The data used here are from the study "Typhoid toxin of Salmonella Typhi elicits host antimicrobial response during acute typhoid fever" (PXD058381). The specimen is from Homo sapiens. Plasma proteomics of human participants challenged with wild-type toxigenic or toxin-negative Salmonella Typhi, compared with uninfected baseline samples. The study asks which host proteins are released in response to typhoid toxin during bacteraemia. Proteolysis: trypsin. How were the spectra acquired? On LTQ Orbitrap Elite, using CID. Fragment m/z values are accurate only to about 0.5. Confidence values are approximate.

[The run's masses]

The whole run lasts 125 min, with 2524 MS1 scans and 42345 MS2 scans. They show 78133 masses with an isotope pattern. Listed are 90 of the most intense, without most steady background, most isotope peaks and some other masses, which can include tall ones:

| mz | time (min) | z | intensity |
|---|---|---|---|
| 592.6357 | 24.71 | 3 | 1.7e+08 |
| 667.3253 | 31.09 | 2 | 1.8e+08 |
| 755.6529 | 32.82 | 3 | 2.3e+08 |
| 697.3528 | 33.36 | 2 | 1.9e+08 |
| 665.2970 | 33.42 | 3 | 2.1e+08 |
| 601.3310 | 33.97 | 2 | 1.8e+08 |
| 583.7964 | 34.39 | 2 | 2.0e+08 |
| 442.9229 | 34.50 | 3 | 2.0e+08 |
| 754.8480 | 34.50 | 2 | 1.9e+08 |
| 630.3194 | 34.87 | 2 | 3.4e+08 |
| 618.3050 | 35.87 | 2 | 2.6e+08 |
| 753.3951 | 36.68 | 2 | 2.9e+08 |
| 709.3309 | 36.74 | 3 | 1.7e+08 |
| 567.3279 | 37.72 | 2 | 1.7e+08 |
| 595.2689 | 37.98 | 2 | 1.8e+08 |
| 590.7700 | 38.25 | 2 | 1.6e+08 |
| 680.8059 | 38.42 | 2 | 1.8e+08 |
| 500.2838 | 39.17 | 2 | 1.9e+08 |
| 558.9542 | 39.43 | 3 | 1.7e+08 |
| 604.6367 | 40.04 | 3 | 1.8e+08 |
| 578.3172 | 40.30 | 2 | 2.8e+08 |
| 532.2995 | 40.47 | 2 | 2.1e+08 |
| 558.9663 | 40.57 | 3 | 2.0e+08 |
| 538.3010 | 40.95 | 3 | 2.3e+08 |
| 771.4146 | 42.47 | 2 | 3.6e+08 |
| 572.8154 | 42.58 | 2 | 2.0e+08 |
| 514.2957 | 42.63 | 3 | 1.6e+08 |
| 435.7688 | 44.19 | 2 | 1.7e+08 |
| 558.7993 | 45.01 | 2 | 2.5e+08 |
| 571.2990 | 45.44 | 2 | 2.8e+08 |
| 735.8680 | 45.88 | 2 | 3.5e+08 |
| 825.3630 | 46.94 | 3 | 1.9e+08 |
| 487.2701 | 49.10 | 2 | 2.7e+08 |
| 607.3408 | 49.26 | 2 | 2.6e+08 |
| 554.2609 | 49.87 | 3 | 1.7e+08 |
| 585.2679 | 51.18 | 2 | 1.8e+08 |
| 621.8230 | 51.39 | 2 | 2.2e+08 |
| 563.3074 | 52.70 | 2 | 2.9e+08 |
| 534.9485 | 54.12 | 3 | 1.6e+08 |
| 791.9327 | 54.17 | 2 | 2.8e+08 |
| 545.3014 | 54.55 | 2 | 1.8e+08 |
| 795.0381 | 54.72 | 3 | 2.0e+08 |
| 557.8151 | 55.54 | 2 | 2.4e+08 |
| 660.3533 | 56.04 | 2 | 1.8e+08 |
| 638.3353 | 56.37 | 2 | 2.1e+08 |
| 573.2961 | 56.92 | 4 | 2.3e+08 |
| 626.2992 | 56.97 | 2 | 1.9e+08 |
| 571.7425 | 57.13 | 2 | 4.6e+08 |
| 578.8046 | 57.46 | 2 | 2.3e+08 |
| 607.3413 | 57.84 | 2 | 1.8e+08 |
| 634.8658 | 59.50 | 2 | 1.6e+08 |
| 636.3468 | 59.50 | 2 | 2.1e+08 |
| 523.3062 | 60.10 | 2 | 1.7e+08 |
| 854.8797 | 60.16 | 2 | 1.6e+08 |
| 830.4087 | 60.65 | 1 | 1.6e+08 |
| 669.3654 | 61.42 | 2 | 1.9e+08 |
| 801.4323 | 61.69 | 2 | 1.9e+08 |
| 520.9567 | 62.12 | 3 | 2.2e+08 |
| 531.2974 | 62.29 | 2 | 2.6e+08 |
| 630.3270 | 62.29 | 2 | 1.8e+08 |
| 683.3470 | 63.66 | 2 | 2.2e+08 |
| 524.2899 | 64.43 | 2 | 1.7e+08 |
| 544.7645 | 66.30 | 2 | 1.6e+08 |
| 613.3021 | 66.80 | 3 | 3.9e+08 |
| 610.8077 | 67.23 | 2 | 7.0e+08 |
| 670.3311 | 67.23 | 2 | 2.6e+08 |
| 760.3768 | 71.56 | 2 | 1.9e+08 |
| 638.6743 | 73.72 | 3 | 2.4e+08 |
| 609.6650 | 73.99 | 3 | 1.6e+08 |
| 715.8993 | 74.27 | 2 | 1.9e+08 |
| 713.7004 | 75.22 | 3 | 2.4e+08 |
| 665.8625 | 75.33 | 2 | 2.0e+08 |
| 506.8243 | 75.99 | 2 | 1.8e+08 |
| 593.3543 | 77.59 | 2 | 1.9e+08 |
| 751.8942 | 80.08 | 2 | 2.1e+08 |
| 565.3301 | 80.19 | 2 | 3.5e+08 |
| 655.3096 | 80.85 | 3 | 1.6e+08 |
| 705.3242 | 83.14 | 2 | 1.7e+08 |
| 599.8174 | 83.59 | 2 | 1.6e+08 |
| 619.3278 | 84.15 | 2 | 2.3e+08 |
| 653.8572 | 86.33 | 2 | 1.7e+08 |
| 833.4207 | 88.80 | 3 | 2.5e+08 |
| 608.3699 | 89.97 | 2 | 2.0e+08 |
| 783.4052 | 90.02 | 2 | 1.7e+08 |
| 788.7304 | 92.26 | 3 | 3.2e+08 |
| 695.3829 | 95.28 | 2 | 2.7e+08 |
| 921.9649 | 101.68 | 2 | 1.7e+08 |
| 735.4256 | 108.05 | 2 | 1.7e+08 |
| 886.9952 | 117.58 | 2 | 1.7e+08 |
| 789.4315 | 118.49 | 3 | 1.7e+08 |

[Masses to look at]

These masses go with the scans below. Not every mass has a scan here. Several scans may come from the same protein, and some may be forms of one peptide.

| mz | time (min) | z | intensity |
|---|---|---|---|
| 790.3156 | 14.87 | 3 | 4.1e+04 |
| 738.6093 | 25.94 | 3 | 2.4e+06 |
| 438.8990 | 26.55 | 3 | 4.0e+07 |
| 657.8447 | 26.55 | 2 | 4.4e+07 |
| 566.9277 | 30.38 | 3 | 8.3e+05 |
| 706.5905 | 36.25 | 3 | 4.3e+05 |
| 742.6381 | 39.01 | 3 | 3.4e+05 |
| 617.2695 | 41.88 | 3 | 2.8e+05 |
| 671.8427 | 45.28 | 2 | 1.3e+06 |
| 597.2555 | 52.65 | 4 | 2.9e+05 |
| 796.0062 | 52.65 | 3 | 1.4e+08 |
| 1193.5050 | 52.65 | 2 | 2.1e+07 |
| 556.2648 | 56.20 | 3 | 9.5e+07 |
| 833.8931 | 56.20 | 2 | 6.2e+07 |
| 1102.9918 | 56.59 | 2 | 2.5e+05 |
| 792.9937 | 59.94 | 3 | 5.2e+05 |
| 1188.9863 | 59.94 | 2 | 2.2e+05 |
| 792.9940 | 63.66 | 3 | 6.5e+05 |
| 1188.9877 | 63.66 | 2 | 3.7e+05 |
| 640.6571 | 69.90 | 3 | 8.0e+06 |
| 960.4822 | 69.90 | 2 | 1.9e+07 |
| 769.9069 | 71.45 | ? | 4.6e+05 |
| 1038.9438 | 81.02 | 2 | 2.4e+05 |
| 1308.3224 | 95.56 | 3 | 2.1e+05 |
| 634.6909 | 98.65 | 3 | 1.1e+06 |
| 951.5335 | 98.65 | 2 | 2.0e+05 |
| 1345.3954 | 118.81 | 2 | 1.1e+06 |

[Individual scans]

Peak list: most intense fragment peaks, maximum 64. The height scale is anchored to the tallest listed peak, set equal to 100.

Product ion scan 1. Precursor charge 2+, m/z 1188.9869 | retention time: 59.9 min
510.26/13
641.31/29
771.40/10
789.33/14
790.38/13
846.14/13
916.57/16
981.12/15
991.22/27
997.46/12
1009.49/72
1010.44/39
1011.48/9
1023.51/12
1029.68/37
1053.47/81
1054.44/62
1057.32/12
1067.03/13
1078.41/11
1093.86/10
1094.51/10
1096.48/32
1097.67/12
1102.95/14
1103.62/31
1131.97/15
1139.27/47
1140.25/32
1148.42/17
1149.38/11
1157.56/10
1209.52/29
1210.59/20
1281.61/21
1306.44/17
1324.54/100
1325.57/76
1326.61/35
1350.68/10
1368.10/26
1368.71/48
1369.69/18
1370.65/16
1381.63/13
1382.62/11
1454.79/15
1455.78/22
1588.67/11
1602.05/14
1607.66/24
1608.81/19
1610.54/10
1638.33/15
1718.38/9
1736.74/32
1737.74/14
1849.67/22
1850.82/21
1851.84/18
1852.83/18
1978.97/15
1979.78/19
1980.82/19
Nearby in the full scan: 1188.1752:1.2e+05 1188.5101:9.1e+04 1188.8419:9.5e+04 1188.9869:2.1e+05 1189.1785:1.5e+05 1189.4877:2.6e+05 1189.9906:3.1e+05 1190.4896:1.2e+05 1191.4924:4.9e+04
Ranking:
- ATFGC(+57.02)HDGYSLDGPEEIEC(+47.98)TK | 85%
Annotation:
| m/z | ion |
|---|---|
| 510.26 | y4-H2O |
| 641.31 | y5 |
| 771.40 | b7-H2O |
| 789.33 | b7 |
| 1009.49 | b9 |
| 1010.44 | b9 13C |
| 1029.68 | y18++ |
| 1053.47 | y9 |
| 1054.44 | y9 13C |
| 1078.41 | b10-H2O |
| 1096.48 | b10 |
| 1097.67 | b10 13C |
| 1102.95 | y19++ |
| 1209.52 | b11 |
| 1210.59 | b11 13C |
| 1281.61 | y11 |
| 1324.54 | b12 |
| 1325.57 | b12 13C |
| 1350.68 | y12-H2O |
| 1368.71 | y12 |
| 1369.69 | y12 13C |
| 1381.63 | b13 |
| 1382.62 | b13 13C |
| 1588.67 | y14 |
| 1607.66 | b15 |
| 1608.81 | b15 13C |
| 1736.74 | b16 |
| 1737.74 | b16 13C |
| 1849.67 | b17 |
| 1850.82 | b17 13C |
| 1978.97 | b18 |
| 1979.78 | b18 13C |

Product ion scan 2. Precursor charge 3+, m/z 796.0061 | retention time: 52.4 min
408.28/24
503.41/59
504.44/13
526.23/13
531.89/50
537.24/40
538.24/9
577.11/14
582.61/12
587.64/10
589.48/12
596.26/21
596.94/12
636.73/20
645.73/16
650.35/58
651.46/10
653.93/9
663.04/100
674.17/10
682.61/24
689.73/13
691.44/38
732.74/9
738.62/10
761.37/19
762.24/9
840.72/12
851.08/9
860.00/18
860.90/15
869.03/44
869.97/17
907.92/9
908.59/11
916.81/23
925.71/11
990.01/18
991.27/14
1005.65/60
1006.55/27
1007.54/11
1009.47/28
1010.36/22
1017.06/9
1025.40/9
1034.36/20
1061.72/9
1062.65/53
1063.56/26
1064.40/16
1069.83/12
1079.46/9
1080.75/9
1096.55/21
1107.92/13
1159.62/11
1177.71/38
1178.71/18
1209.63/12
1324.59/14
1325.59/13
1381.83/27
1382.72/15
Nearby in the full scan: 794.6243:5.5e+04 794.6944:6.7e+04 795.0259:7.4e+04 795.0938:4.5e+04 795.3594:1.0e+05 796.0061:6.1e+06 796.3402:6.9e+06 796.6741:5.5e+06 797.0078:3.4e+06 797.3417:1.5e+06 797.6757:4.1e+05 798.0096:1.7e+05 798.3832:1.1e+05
Compared with scan 1, the neutral mass is about 9.04 Da heavier. Recurring here: that scan's b9, b10, b11, b12 and b13. Moved by the same mass, divided by the ion's charge: scan 1's y5 to 650.35, y9 to 1062.65, y18++ to 1034.36, y19++ to 1107.92.
Ranking:
- ATFGC(+57.02)HDGYSLDGPEEIEC(+57.02)TK | 99%
Annotation:
| m/z | ion |
|---|---|
| 408.28 | y3 |
| 503.41 | y8++ |
| 531.89 | y9++ |
| 537.24 | y4 or b5 |
| 589.48 | y10++ |
| 650.35 | y5 |
| 651.46 | y5 13C |
| 653.93 | b12-H2O++ |
| 663.04 | b12++ |
| 682.61 | b13-H2O++ |
| 689.73 | y12++ or y18+++ |
| 691.44 | b13++ |
| 761.37 | y6-H2O or a7 |
| 860.00 | b16-H2O++ |
| 869.03 | b16++ |
| 908.59 | y7 |
| 925.71 | y16++ or b17++ |
| 990.01 | b18++ |
| 1005.65 | y8 or y17++ |
| 1009.47 | b9 |
| 1010.36 | b9 13C |
| 1034.36 | y18++ |
| 1062.65 | y9 |
| 1063.56 | y9 13C |
| 1096.55 | b10 |
| 1107.92 | y19++ |
| 1177.71 | y10 |
| 1178.71 | y10 13C |
| 1209.63 | b11 |
| 1324.59 | b12 |
| 1325.59 | b12 13C |
| 1381.83 | b13 |
| 1382.72 | b13 13C |

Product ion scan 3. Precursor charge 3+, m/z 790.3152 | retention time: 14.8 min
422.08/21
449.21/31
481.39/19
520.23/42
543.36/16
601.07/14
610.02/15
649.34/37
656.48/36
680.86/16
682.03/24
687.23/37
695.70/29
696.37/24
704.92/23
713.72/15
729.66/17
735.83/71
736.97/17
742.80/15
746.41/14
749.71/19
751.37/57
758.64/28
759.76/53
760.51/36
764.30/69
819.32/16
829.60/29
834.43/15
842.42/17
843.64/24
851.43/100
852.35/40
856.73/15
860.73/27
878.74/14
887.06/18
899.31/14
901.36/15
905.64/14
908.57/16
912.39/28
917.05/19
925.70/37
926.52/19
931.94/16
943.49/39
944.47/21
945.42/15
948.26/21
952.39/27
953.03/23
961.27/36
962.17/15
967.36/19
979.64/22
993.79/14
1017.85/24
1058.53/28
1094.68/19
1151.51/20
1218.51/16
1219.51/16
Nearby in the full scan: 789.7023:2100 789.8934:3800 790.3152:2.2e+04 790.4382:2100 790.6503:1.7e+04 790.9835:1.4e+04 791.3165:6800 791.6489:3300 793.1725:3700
Ranking:
- RLLC(+57.02)NGDNDC(+57.02)GDQSDEANC(+57.02)R | 99%
Annotation:
| m/z | ion |
|---|---|
| 449.21 | y3 |
| 520.23 | y4 |
| 543.36 | b4 |
| 610.02 | b10++ |
| 649.34 | y5 |
| 656.48 | y11++ |
| 713.72 | y12++ |
| 759.76 | b13++ |
| 764.30 | y6 |
| 851.43 | y7 |
| 852.35 | y7 13C |
| 925.70 | b16++ |
| 943.49 | b8 |
| 944.47 | b8 13C |
| 961.27 | b17++ |
| 993.79 | y17++ |
| 1017.85 | b18++ |
| 1058.53 | b9 |
| 1151.51 | y10 |
| 1218.51 | b10 |

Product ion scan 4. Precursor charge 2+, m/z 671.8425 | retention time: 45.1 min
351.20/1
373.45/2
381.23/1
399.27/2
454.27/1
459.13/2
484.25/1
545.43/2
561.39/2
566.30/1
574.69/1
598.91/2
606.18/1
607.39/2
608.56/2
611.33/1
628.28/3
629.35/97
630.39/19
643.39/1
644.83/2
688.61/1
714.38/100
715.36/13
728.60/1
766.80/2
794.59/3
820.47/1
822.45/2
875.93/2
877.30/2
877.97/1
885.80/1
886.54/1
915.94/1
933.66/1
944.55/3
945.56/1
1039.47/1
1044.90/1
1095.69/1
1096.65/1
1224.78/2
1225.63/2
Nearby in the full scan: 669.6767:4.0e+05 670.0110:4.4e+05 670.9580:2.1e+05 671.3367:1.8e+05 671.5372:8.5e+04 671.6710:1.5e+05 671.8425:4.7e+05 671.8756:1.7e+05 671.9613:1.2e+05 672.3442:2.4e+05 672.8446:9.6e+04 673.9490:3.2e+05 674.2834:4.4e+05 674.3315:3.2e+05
Ranking: unknown

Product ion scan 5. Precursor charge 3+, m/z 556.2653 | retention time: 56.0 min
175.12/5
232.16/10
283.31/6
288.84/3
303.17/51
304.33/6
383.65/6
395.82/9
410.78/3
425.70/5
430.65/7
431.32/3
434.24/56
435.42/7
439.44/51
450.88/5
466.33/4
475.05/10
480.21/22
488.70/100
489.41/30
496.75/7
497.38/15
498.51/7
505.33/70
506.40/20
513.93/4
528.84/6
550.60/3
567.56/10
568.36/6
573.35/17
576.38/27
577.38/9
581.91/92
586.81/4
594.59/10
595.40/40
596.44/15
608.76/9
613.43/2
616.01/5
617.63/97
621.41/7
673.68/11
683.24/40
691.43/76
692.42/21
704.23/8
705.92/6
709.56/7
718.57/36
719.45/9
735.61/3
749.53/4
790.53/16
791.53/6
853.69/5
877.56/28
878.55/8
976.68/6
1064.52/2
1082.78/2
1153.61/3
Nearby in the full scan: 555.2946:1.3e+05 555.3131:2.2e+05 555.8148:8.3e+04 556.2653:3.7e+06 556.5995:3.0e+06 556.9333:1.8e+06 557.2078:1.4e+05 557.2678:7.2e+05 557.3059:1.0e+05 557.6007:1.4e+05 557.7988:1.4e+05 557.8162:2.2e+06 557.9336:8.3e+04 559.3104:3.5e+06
Ranking:
- DWHGVPGQVDAAMAGR | 99%
Annotation:
| m/z | ion |
|---|---|
| 175.12 | y1 |
| 232.16 | y2 |
| 288.84 | y6++ |
| 303.17 | y3 |
| 395.82 | y8++ |
| 434.24 | y4 |
| 435.42 | y4 13C |
| 439.44 | b8++ |
| 450.88 | y9-H2O++ |
| 488.70 | b9++ or y10++ |
| 505.33 | y5 |
| 506.40 | y5 13C |
| 576.38 | y6 |
| 581.91 | b11++ |
| 595.40 | b5 |
| 596.44 | b5 13C |
| 617.63 | b12++ |
| 683.24 | b13++ or y14++ |
| 691.43 | y7 |
| 709.56 | b14-H2O++ |
| 718.57 | b14++ |
| 749.53 | b7 |
| 790.53 | y8 |
| 791.53 | y8 13C |
| 877.56 | b8 |
| 878.55 | b8 13C |
| 976.68 | b9 |

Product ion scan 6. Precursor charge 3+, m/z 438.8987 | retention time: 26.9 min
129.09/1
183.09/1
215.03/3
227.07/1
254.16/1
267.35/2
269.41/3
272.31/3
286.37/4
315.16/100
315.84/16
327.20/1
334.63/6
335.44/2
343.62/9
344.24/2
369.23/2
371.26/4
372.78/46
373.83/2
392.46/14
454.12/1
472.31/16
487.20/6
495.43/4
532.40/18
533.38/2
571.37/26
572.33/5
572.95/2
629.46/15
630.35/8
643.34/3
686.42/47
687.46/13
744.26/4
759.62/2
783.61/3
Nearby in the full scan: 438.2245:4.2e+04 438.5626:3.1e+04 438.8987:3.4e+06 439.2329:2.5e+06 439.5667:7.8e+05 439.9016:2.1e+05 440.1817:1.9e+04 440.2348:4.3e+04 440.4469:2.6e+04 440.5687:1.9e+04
Ranking:
- RVDTVDPPYPR | 99%
Annotation:
| m/z | ion |
|---|---|
| 272.31 | y2 |
| 286.37 | b5++ |
| 315.16 | y5++ |
| 343.62 | b6++ |
| 371.26 | b3 |
| 372.78 | y6++ |
| 392.46 | b7++ |
| 472.31 | b4 |
| 532.40 | y4 |
| 533.38 | y4 13C |
| 571.37 | b5 |
| 572.33 | b5 13C |
| 629.46 | y5 |
| 630.35 | y5 13C |
| 686.42 | b6 |
| 687.46 | b6 13C |
| 783.61 | b7 |

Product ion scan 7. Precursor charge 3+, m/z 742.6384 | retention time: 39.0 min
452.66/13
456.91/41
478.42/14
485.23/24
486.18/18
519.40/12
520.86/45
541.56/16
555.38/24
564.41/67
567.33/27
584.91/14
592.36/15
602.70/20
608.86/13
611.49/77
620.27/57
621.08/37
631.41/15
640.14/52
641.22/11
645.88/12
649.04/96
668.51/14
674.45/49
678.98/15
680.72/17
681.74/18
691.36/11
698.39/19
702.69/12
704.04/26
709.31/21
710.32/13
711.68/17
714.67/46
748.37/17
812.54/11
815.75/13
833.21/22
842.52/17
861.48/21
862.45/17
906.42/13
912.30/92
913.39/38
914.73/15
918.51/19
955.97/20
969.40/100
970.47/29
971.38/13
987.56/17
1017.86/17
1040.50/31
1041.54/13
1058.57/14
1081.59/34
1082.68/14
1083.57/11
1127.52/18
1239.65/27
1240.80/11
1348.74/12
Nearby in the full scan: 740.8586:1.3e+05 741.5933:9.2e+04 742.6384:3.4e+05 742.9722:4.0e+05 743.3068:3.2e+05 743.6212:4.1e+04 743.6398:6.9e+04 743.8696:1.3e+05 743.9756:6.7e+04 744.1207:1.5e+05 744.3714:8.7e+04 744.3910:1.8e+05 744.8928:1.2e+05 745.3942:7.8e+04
Ranking:
- KEDSC(+57.02)QLGYSAGPC(+47.98)MGMTSR | 35%
Annotation:
| m/z | ion |
|---|---|
| 541.56 | b9++ |
| 584.91 | b10++ |
| 592.36 | a5 |
| 611.49 | b11-H2O++ |
| 620.27 | b5 |
| 649.04 | b12++ |
| 748.37 | b6 |
| 861.48 | b7 |
| 918.51 | b8 |
| 969.40 | y9-H2O |
| 987.56 | y9 |
| 1058.57 | y10 |
| 1081.59 | b9 |
| 1082.68 | b9 13C |
| 1127.52 | y11-H2O |
| 1239.65 | b11 |
| 1240.80 | b11 13C |

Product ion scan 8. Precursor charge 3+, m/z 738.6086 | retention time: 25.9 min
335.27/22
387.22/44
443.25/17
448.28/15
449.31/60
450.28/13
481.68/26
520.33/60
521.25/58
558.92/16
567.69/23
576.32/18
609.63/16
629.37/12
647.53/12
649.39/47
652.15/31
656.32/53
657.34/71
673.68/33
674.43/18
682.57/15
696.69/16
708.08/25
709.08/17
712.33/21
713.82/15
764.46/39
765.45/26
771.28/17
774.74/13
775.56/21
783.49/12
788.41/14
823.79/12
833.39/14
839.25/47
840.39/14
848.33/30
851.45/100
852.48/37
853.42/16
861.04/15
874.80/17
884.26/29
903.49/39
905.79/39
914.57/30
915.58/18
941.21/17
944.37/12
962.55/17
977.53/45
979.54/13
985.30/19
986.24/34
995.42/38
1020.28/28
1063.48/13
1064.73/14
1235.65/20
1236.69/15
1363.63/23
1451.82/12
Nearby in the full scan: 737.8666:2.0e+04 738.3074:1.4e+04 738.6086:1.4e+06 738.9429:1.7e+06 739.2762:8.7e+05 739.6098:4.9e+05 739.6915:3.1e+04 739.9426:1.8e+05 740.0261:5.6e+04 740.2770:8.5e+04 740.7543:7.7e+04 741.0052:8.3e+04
Compared with scan 3, the neutral mass is about 155.12 Da lighter. Shared peaks include scan 3's y3, y4, y5, y6, y7, y11++ and y12++. Shifted by that mass, divided by the ion's charge: that scan's b8 to 788.41 (b7 here), b9 to 903.49 (b8 here), b10 to 1063.48 (b9 here), b13++ to 682.57 (b12++ here).
Ranking:
- LLC(+57.02)N(+0.98)GDNDC(+57.02)GDQSDEANC(+57.02)R | 75%
- LLC(+57.02)NGDN(+0.98)DC(+57.02)GDQSDEANC(+57.02)R | 25%
Localization is not certain.
Annotation for the leading candidate:
| m/z | ion |
|---|---|
| 335.27 | y2 |
| 387.22 | b3 |
| 449.31 | y3 |
| 450.28 | y3 13C |
| 520.33 | y4 |
| 576.32 | y10++ |
| 647.53 | y11-H2O++ |
| 649.39 | y5 |
| 656.32 | y11++ |
| 657.34 | b6-NH3 |
| 682.57 | b12++ |
| 713.82 | y12++ |
| 764.46 | y6 |
| 765.45 | y6 13C |
| 783.49 | b14++ |
| 788.41 | b7 |
| 833.39 | y7-H2O |
| 851.45 | y7 |
| 852.48 | y7 13C |
| 903.49 | b8 |
| 914.57 | y16++ |
| 979.54 | y8 |
| 1063.48 | b9 |
| 1235.65 | b11 |
| 1236.69 | b11 13C |
| 1363.63 | b12 |

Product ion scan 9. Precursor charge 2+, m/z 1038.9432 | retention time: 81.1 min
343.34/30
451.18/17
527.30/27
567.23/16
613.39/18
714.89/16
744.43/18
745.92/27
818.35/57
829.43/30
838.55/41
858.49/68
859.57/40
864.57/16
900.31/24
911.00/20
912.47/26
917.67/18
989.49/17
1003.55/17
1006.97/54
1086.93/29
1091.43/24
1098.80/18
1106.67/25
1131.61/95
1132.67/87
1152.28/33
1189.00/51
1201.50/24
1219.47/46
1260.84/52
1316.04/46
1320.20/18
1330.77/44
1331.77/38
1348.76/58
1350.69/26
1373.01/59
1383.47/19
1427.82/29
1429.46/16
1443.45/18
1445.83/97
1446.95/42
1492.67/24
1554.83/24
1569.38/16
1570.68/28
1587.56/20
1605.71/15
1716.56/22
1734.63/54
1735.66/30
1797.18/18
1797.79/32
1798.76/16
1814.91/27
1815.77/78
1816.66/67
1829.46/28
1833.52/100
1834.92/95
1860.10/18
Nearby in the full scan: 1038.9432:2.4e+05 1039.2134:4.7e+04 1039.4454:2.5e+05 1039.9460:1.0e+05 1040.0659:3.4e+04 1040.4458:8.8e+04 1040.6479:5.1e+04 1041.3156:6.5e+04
Ranking:
- C(+47.98)SYTEDAQC(+57.02)IDGTIEVPK | 85%
Annotation:
| m/z | ion |
|---|---|
| 343.34 | y3 |
| 818.35 | b7 |
| 838.55 | y15++ |
| 858.49 | y8 |
| 859.57 | y8 13C |
| 911.00 | y16-H2O++ |
| 1131.61 | y10 |
| 1201.50 | b10-H2O |
| 1219.47 | b10 |
| 1330.77 | y12 |
| 1331.77 | y12 13C |
| 1427.82 | y13-H2O |
| 1445.83 | y13 |
| 1446.95 | y13 13C |
| 1492.67 | b13 |
| 1587.56 | b14-H2O |
| 1605.71 | b14 |
| 1716.56 | b15-H2O |
| 1734.63 | b15 |
| 1735.66 | b15 13C |
| 1815.77 | b16-H2O |
| 1816.66 | b16-H2O 13C |
| 1833.52 | b16 |

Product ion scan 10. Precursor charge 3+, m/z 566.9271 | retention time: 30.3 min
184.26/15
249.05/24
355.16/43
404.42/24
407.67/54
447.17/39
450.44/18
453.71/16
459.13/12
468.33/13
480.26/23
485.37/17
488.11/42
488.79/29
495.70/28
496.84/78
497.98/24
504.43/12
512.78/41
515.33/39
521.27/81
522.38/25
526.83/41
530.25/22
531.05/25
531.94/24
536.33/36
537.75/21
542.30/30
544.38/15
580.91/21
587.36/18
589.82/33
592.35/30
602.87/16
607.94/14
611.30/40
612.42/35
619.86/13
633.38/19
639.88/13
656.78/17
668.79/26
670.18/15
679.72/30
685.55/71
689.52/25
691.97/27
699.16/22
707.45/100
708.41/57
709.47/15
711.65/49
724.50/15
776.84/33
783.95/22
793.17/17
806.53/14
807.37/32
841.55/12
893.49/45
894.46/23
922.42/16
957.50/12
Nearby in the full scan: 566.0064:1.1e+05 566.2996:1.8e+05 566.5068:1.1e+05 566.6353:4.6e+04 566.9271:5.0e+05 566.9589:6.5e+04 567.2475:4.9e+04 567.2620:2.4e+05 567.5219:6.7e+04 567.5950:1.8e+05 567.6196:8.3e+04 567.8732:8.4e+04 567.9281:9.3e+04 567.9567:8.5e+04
Ranking: unidentified

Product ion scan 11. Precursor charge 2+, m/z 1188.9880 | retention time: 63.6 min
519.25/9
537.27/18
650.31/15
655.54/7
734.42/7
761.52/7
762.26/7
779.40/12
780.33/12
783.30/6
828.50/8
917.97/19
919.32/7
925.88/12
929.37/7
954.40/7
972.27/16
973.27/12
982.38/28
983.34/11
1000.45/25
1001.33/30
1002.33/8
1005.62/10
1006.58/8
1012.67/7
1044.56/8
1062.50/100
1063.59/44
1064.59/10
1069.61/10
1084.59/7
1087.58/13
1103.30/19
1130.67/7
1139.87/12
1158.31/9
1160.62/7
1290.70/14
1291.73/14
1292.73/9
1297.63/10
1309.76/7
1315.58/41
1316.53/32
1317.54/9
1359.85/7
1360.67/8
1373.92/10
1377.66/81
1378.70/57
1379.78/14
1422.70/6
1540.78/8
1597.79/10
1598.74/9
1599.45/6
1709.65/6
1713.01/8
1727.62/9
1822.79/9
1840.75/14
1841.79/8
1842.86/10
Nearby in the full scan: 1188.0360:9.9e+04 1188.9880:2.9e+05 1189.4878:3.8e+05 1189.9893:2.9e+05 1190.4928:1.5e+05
Against scan 2, the neutral mass is about 9.04 Da lighter. The peaks in common include that scan's y5 and y9. Shifted by that mass, divided by the ion's charge: that scan's b9 to 1000.45, b12 to 1315.58, y19++ to 1103.30.
Ranking:
- ATFGC(+47.98)HDGYSLDGPEEIEC(+57.02)TK | 85%
Annotation:
| m/z | ion |
|---|---|
| 519.25 | y4-H2O |
| 537.27 | y4 |
| 650.31 | y5 |
| 761.52 | y6-H2O |
| 762.26 | b7-H2O |
| 779.40 | y6 |
| 780.33 | b7 |
| 982.38 | b9-H2O |
| 983.34 | b9-H2O 13C |
| 1000.45 | b9 |
| 1001.33 | y17++ |
| 1005.62 | y8 |
| 1006.58 | y8 13C |
| 1044.56 | y9-H2O |
| 1062.50 | y9 |
| 1063.59 | y9 13C |
| 1103.30 | y19++ |
| 1160.62 | y10-NH3 |
| 1290.70 | y11 |
| 1291.73 | y11 13C |
| 1315.58 | b12 |
| 1316.53 | b12 13C |
| 1360.67 | y12-NH3 |
| 1377.66 | y12 |
| 1378.70 | y12 13C |
| 1540.78 | y13 |
| 1597.79 | y14 |
| 1709.65 | b16-H2O |
| 1727.62 | b16 |
| 1822.79 | b17-H2O |
| 1840.75 | b17 |
| 1841.79 | b17 13C |

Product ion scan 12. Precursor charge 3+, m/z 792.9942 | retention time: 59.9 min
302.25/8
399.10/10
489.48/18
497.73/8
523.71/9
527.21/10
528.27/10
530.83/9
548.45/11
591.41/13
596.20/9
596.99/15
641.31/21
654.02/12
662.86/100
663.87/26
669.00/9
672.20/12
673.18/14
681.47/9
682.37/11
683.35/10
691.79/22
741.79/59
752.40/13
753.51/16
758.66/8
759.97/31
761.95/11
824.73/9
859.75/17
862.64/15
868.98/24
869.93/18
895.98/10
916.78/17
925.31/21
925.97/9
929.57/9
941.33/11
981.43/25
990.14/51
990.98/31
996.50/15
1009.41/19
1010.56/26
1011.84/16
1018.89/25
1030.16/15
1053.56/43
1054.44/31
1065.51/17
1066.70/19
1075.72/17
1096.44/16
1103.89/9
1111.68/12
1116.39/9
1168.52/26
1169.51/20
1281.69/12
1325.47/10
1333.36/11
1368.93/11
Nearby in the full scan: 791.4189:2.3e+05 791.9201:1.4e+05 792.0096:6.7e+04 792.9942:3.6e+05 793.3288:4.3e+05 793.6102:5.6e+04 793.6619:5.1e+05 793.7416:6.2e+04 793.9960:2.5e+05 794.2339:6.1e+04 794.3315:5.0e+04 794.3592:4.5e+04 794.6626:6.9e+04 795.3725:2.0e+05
The same neutral mass as scan 1, at another charge and at about the same time. The peaks in common include scan 1's b9, b10, y9 and y11.
Ranking:
- ATFGC(+57.02)HDGYSLDGPEEIEC(+47.98)TK | 90%
Annotation:
| m/z | ion |
|---|---|
| 302.25 | b3-H2O |
| 399.10 | y3 |
| 527.21 | y9++ |
| 641.31 | y5 or y11++ |
| 654.02 | b12-H2O++ |
| 662.86 | b12++ |
| 682.37 | b13-H2O++ |
| 752.40 | y6-H2O |
| 868.98 | b16++ |
| 925.31 | b17++ |
| 990.14 | b18++ |
| 996.50 | y8 |
| 1009.41 | b9 |
| 1053.56 | y9 |
| 1054.44 | y9 13C |
| 1065.51 | b19++ |
| 1096.44 | b10 |
| 1116.39 | b20++ |
| 1168.52 | y10 |
| 1169.51 | y10 13C |
| 1281.69 | y11 |

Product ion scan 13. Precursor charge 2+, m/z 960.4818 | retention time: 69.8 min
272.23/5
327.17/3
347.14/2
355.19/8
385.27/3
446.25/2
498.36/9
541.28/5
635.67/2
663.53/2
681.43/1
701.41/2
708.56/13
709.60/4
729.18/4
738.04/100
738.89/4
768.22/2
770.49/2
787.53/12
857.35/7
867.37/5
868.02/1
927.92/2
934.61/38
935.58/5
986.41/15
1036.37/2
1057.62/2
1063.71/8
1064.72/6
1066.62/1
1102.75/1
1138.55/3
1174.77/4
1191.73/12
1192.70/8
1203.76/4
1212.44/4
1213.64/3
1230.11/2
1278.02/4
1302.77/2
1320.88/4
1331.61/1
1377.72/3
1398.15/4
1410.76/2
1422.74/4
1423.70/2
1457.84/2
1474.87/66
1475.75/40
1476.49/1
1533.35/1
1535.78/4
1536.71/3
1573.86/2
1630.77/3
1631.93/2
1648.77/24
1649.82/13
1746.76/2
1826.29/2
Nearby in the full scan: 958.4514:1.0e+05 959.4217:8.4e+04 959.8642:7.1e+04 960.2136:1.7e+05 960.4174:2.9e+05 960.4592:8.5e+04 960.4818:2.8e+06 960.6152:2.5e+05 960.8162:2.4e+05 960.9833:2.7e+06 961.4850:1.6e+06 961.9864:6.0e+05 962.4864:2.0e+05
Ranking:
- GEC(+57.02)VPGEQEPEPILIPR | 99%
Annotation:
| m/z | ion |
|---|---|
| 272.23 | y2 |
| 347.14 | b3 |
| 385.27 | y3 |
| 446.25 | b4 |
| 498.36 | y4 |
| 708.56 | y6 |
| 709.60 | y6 13C |
| 738.04 | y13++ |
| 787.53 | y14++ |
| 857.35 | b8 |
| 867.37 | y15++ |
| 934.61 | y8 |
| 935.58 | y8 13C |
| 986.41 | b9 |
| 1063.71 | y9 |
| 1064.72 | y9 13C |
| 1174.77 | y10-NH3 |
| 1191.73 | y10 |
| 1192.70 | y10 13C |
| 1212.44 | b11 |
| 1302.77 | y11-H2O |
| 1320.88 | y11 |
| 1377.72 | y12 |
| 1422.74 | b13 |
| 1423.70 | b13 13C |
| 1474.87 | y13 |
| 1475.75 | y13 13C |
| 1535.78 | b14 |
| 1536.71 | b14 13C |
| 1630.77 | b15-H2O |
| 1648.77 | b15 |
| 1649.82 | b15 13C |

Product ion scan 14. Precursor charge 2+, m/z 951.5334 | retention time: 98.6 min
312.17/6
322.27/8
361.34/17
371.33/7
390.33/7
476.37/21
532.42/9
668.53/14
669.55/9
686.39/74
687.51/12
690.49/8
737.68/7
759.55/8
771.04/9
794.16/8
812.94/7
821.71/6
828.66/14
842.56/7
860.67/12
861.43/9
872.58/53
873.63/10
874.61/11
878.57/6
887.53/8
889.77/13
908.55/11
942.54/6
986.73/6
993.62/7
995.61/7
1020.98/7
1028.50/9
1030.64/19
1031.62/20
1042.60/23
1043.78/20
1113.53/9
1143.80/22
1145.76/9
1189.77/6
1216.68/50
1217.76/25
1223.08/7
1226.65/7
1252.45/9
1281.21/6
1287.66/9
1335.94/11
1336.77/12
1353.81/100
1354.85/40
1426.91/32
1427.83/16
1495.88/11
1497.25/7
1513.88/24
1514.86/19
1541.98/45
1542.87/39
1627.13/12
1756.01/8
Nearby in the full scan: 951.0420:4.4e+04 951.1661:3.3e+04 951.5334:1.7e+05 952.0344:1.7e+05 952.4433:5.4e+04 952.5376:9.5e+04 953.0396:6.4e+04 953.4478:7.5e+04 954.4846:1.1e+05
Ranking:
- KFIC(+57.02)PLTGLWPIN(+0.98)TLK | 99%
Annotation:
| m/z | ion |
|---|---|
| 361.34 | y3 or a3 |
| 371.33 | b3-H2O |
| 476.37 | y4 |
| 532.42 | b4-NH3 |
| 668.53 | y6-H2O or y12-H2O++ |
| 686.39 | y6 |
| 687.51 | y6 13C |
| 759.55 | b6 |
| 842.56 | b7-H2O |
| 860.67 | b7 |
| 872.58 | y7 |
| 873.63 | y7 13C |
| 887.53 | y15++ |
| 942.54 | prec-H2O++ |
| 1030.64 | b9 |
| 1042.60 | y9 |
| 1043.78 | y9 13C |
| 1143.80 | y10 |
| 1216.68 | b10 |
| 1217.76 | b10 13C |
| 1335.94 | y12-H2O |
| 1336.77 | y12-NH3 |
| 1353.81 | y12 |
| 1354.85 | y12 13C |
| 1426.91 | b12 |
| 1427.83 | b12 13C |
| 1495.88 | y13-H2O |
| 1513.88 | y13 |
| 1514.86 | y13 13C |
| 1541.98 | b13 |
| 1542.87 | b13 13C |
| 1627.13 | y14 |

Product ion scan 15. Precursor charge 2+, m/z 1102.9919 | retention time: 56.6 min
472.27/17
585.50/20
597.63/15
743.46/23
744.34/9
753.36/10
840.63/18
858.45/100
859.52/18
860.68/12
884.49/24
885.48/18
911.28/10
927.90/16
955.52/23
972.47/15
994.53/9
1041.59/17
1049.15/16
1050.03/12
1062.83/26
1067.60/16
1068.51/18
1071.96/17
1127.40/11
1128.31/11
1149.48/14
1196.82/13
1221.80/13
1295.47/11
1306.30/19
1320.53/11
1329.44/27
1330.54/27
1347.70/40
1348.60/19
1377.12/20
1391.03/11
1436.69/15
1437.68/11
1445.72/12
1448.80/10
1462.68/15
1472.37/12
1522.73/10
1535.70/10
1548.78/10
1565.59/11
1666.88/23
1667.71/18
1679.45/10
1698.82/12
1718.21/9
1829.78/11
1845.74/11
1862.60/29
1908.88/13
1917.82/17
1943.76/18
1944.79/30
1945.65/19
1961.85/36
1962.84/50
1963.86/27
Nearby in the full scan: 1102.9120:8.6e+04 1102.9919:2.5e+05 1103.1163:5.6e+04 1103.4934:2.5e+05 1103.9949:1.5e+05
Against scan 9, this peptide measures about 128.10 Da heavier. Recurring here: that scan's y8. Shifted by that mass: scan 9's b10 to 1347.70 (b11 here), b16 to 1961.85 (b17 here).
Ranking:
- KC(+57.02)SYTEDAQC(+47.98)IDGTIEVPK | 85%
Annotation:
| m/z | ion |
|---|---|
| 472.27 | y4 |
| 585.50 | y5 |
| 743.46 | y7 |
| 744.34 | y7 13C |
| 840.63 | y8-H2O |
| 858.45 | y8 |
| 859.52 | y8 13C |
| 884.49 | b7 |
| 885.48 | b7 13C |
| 955.52 | b8 |
| 1330.54 | b11-NH3 |
| 1347.70 | b11 |
| 1348.60 | b11 13C |
| 1436.69 | y13 |
| 1437.68 | y13 13C |
| 1445.72 | b12-NH3 |
| 1462.68 | b12 |
| 1548.78 | y14-NH3 |
| 1565.59 | y14 |
| 1666.88 | y15 |
| 1667.71 | y15 13C |
| 1829.78 | y16 |
| 1845.74 | b16-NH3 |
| 1944.79 | b17-NH3 |
| 1945.65 | b17-NH3 13C |
| 1961.85 | b17 |
| 1962.84 | b17 13C |

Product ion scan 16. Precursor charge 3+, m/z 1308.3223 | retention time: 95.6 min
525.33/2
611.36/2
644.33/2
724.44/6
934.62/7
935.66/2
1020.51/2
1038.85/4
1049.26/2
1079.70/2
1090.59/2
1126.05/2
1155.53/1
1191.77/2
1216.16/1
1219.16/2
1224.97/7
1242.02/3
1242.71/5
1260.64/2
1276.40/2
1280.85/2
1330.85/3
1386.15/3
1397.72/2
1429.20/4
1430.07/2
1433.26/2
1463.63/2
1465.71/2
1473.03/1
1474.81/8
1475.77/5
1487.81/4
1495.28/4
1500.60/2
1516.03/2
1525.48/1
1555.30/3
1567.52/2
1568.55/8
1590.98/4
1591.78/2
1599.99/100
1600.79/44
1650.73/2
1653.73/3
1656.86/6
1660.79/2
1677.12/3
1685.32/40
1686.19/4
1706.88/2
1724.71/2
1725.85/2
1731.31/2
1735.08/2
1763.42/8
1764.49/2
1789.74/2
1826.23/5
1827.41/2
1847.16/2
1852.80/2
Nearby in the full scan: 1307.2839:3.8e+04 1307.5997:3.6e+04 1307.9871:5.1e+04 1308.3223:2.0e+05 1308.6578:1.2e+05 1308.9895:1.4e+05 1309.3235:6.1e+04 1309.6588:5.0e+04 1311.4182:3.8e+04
Ranking: not identified

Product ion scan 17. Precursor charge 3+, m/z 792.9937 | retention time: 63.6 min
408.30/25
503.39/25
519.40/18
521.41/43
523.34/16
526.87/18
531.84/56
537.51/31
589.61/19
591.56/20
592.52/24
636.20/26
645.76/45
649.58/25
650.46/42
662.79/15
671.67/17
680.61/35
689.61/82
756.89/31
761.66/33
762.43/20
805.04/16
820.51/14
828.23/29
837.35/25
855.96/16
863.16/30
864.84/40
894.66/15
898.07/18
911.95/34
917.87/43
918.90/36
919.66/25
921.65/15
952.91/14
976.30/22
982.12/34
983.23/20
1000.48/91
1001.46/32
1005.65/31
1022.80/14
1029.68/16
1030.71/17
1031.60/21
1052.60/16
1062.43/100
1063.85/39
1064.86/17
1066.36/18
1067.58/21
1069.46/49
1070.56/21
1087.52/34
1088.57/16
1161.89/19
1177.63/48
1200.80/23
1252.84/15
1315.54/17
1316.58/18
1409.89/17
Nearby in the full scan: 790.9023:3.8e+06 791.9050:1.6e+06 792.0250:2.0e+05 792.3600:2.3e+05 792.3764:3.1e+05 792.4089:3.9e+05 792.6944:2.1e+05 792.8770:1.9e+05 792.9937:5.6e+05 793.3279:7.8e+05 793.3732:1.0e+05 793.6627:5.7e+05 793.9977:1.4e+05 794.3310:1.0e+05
Same neutral mass as scan 11, in a different charge state and at about the same time. The peaks in common include scan 11's b9, b12, y4, y5, y8 and y9.
Ranking:
- ATFGC(+47.98)HDGYSLDGPEEIEC(+57.02)TK | 80%
Annotation:
| m/z | ion |
|---|---|
| 408.30 | y3 |
| 503.39 | y8++ |
| 519.40 | y4-H2O |
| 531.84 | y9++ |
| 537.51 | y4 |
| 589.61 | y10++ |
| 645.76 | y11++ |
| 649.58 | b12-H2O++ |
| 650.46 | y5 |
| 689.61 | y12++ |
| 837.35 | b8 |
| 911.95 | b17-H2O++ |
| 1000.48 | b9 |
| 1001.46 | b9 13C |
| 1005.65 | y8 |
| 1029.68 | y18++ |
| 1062.43 | y9 |
| 1087.52 | b10 |
| 1088.57 | b10 13C |
| 1177.63 | y10 |
| 1315.54 | b12 |

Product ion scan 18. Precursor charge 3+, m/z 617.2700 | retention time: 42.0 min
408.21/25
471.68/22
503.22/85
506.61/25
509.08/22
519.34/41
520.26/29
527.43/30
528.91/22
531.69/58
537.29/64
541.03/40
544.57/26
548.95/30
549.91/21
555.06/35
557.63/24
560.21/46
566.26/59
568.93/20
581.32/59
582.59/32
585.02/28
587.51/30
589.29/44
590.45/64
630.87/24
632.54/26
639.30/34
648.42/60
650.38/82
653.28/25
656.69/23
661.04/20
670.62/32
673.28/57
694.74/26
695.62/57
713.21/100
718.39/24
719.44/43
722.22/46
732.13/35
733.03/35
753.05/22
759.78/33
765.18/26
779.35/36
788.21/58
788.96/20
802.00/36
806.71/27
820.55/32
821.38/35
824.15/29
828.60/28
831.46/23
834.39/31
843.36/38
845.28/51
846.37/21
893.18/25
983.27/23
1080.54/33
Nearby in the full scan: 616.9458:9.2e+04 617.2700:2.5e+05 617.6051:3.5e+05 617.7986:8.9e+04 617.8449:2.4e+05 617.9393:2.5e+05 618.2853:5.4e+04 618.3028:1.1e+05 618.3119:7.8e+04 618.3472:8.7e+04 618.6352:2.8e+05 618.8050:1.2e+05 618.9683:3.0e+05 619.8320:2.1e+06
Relative to scan 2, this peptide measures about 536.21 Da lighter. Shared peaks include that scan's y3, y5, y8++, y9++ and y10++. Shifted by that mass, divided by the ion's charge: that scan's b10 to 560.21 (b5 here), b11 to 673.28 (b6 here), b12 to 788.21 (b7 here), b13 to 845.28 (b8 here), b18++ to 722.22 (b13++ here).
Ranking:
- HDGYSLDGPEEIEC(+57.02)TK | 99%
Annotation:
| m/z | ion |
|---|---|
| 408.21 | y3 |
| 471.68 | b9++ |
| 503.22 | y8++ |
| 531.69 | y9++ |
| 537.29 | y4 |
| 560.21 | b5 |
| 589.29 | y10++ |
| 650.38 | y5 |
| 673.28 | b6 |
| 722.22 | b13++ |
| 779.35 | y6 |
| 788.21 | b7 |
| 802.00 | b14++ |
| 845.28 | b8 |
| 846.37 | b8 13C |

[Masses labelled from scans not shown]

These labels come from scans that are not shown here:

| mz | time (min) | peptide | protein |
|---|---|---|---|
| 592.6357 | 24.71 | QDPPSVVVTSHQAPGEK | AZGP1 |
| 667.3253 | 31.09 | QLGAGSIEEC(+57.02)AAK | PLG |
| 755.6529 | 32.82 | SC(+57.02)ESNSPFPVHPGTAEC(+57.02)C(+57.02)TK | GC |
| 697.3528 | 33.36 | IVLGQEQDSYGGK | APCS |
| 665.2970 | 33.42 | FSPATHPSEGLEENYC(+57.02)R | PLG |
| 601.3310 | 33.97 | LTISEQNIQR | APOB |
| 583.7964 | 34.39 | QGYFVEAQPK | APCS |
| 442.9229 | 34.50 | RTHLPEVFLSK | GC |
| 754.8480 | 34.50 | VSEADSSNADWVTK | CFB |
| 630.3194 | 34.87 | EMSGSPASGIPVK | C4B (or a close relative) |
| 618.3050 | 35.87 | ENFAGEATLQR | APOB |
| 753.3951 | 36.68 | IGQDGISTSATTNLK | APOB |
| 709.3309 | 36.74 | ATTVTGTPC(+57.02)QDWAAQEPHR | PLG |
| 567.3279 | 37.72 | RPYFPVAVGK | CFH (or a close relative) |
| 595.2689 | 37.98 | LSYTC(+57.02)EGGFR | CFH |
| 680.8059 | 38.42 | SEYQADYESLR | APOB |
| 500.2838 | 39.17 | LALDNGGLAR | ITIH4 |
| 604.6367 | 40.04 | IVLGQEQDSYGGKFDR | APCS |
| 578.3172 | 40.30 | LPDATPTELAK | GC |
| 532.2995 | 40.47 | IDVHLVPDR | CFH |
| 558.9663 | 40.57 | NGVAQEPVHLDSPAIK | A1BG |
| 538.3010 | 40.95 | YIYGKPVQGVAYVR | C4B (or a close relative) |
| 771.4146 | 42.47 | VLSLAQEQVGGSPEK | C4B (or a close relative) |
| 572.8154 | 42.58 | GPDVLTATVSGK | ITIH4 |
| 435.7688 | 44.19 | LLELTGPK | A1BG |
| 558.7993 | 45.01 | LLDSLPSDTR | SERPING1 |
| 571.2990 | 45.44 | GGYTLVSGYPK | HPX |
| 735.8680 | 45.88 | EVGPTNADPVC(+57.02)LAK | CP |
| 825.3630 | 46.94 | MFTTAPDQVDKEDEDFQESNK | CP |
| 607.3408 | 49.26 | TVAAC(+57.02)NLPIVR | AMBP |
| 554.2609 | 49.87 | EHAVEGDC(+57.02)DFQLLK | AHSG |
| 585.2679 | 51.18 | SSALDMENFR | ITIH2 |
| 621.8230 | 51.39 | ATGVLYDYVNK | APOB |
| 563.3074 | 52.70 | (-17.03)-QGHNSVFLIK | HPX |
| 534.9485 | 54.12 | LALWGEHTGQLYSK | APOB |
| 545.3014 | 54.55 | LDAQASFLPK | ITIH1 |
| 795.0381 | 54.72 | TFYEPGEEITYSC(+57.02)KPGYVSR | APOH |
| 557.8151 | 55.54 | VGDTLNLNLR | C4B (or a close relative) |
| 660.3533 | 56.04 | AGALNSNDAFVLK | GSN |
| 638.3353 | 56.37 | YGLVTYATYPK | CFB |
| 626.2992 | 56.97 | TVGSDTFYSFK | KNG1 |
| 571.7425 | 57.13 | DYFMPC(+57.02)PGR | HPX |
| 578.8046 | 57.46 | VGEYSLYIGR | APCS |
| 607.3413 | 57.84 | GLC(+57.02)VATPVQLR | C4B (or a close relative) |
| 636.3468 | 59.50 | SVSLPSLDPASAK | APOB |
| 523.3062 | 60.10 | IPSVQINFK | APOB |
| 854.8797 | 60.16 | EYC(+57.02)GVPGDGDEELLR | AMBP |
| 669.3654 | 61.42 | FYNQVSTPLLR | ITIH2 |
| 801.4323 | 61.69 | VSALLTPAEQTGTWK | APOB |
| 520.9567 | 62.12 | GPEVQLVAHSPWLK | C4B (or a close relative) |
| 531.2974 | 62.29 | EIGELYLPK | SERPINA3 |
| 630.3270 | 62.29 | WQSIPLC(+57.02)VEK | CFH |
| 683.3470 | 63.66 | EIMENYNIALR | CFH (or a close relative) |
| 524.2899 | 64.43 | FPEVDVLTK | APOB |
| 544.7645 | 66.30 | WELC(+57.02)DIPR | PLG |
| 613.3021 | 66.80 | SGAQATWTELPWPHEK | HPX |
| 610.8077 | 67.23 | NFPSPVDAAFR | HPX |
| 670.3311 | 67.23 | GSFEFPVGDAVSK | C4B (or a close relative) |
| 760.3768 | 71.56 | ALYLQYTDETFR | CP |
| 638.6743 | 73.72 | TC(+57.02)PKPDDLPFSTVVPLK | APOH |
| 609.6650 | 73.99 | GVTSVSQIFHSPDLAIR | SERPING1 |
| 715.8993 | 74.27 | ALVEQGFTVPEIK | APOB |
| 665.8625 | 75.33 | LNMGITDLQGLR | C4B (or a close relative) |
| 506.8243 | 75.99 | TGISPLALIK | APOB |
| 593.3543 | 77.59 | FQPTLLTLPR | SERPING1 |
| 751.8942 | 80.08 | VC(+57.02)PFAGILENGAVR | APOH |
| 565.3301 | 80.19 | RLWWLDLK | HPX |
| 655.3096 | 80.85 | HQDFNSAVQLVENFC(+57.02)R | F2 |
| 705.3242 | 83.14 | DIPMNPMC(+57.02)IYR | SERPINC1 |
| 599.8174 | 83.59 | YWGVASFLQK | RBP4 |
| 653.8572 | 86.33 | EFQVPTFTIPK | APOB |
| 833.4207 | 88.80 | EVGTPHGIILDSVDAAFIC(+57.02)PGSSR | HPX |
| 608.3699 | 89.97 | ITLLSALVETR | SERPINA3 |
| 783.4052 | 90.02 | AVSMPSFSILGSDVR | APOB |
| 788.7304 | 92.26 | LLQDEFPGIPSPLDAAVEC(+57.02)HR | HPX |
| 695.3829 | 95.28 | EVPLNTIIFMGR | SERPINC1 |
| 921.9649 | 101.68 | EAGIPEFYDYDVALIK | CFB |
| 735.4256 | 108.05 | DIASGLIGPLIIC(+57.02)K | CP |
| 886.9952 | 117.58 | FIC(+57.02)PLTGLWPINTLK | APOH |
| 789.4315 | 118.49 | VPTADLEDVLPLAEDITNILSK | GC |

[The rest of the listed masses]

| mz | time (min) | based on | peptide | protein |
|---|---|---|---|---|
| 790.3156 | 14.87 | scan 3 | RLLC(+57.02)NGDNDC(+57.02)GDQSDEANC(+57.02)R | C8B |
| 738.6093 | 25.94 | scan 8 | LLC(+57.02)N(+0.98)GDNDC(+57.02)GDQSDEANC(+57.02)R (site uncertain) | C8B |
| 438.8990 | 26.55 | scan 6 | RVDTVDPPYPR | VTN |
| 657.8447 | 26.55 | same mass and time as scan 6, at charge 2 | RVDTVDPPYPR | VTN |
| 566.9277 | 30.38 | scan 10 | unlabelled | - |
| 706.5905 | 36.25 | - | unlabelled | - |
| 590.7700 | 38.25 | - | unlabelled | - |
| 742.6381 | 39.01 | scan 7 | KEDSC(+57.02)QLGYSAGPC(+47.98)MGMTSR (only a guess) | AMBP, if the peptide is right |
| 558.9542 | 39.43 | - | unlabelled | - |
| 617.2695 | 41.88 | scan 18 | HDGYSLDGPEEIEC(+57.02)TK | APOH |
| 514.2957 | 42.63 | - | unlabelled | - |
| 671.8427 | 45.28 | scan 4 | unlabelled | - |
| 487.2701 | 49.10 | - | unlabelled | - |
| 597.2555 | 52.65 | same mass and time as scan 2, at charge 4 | ATFGC(+57.02)HDGYSLDGPEEIEC(+57.02)TK | APOH |
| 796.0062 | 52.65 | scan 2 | ATFGC(+57.02)HDGYSLDGPEEIEC(+57.02)TK | APOH |
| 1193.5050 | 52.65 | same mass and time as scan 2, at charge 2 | ATFGC(+57.02)HDGYSLDGPEEIEC(+57.02)TK | APOH |
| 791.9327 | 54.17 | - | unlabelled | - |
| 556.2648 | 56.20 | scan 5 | DWHGVPGQVDAAMAGR | VTN |
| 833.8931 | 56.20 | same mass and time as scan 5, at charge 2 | DWHGVPGQVDAAMAGR | VTN |
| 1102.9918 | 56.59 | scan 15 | KC(+57.02)SYTEDAQC(+47.98)IDGTIEVPK | APOH |
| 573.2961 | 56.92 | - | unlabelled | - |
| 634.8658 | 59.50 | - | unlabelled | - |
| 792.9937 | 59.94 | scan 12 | ATFGC(+57.02)HDGYSLDGPEEIEC(+47.98)TK | APOH |
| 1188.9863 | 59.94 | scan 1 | ATFGC(+57.02)HDGYSLDGPEEIEC(+47.98)TK | APOH |
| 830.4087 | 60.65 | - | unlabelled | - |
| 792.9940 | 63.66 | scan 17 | ATFGC(+47.98)HDGYSLDGPEEIEC(+57.02)TK (uncertain) | APOH, if the peptide is right |
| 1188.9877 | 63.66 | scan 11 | ATFGC(+47.98)HDGYSLDGPEEIEC(+57.02)TK | APOH |
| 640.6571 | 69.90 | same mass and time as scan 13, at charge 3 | GEC(+57.02)VPGEQEPEPILIPR | AMBP |
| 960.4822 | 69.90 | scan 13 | GEC(+57.02)VPGEQEPEPILIPR | AMBP |
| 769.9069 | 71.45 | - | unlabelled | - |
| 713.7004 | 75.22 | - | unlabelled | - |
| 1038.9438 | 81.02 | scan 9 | C(+47.98)SYTEDAQC(+57.02)IDGTIEVPK | APOH |
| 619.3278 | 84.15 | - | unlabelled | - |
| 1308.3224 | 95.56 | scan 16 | unlabelled | - |
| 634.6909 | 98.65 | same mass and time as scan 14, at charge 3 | KFIC(+57.02)PLTGLWPIN(+0.98)TLK | APOH |
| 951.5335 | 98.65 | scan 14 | KFIC(+57.02)PLTGLWPIN(+0.98)TLK | APOH |
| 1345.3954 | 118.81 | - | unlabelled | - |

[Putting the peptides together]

- Scans 1, 2, 9, 11, 12, 14, 15 and 18: 5 peptides of Beta-2-glycoprotein 1 (APOH, P02749). These scans cover residues 63-78, 230-250 and 306-324 of its 345 residues. Scan 17 may belong here too.
- Scans 3 and 8: 2 peptides of Complement component C8 beta chain (C8B, P07358). These scans cover residues 137-156 of its 591 residues.
- Scans 5 and 6: 2 peptides of Vitronectin (VTN, P04004). These scans cover residues 338-353 and 453-463 of its 478 residues.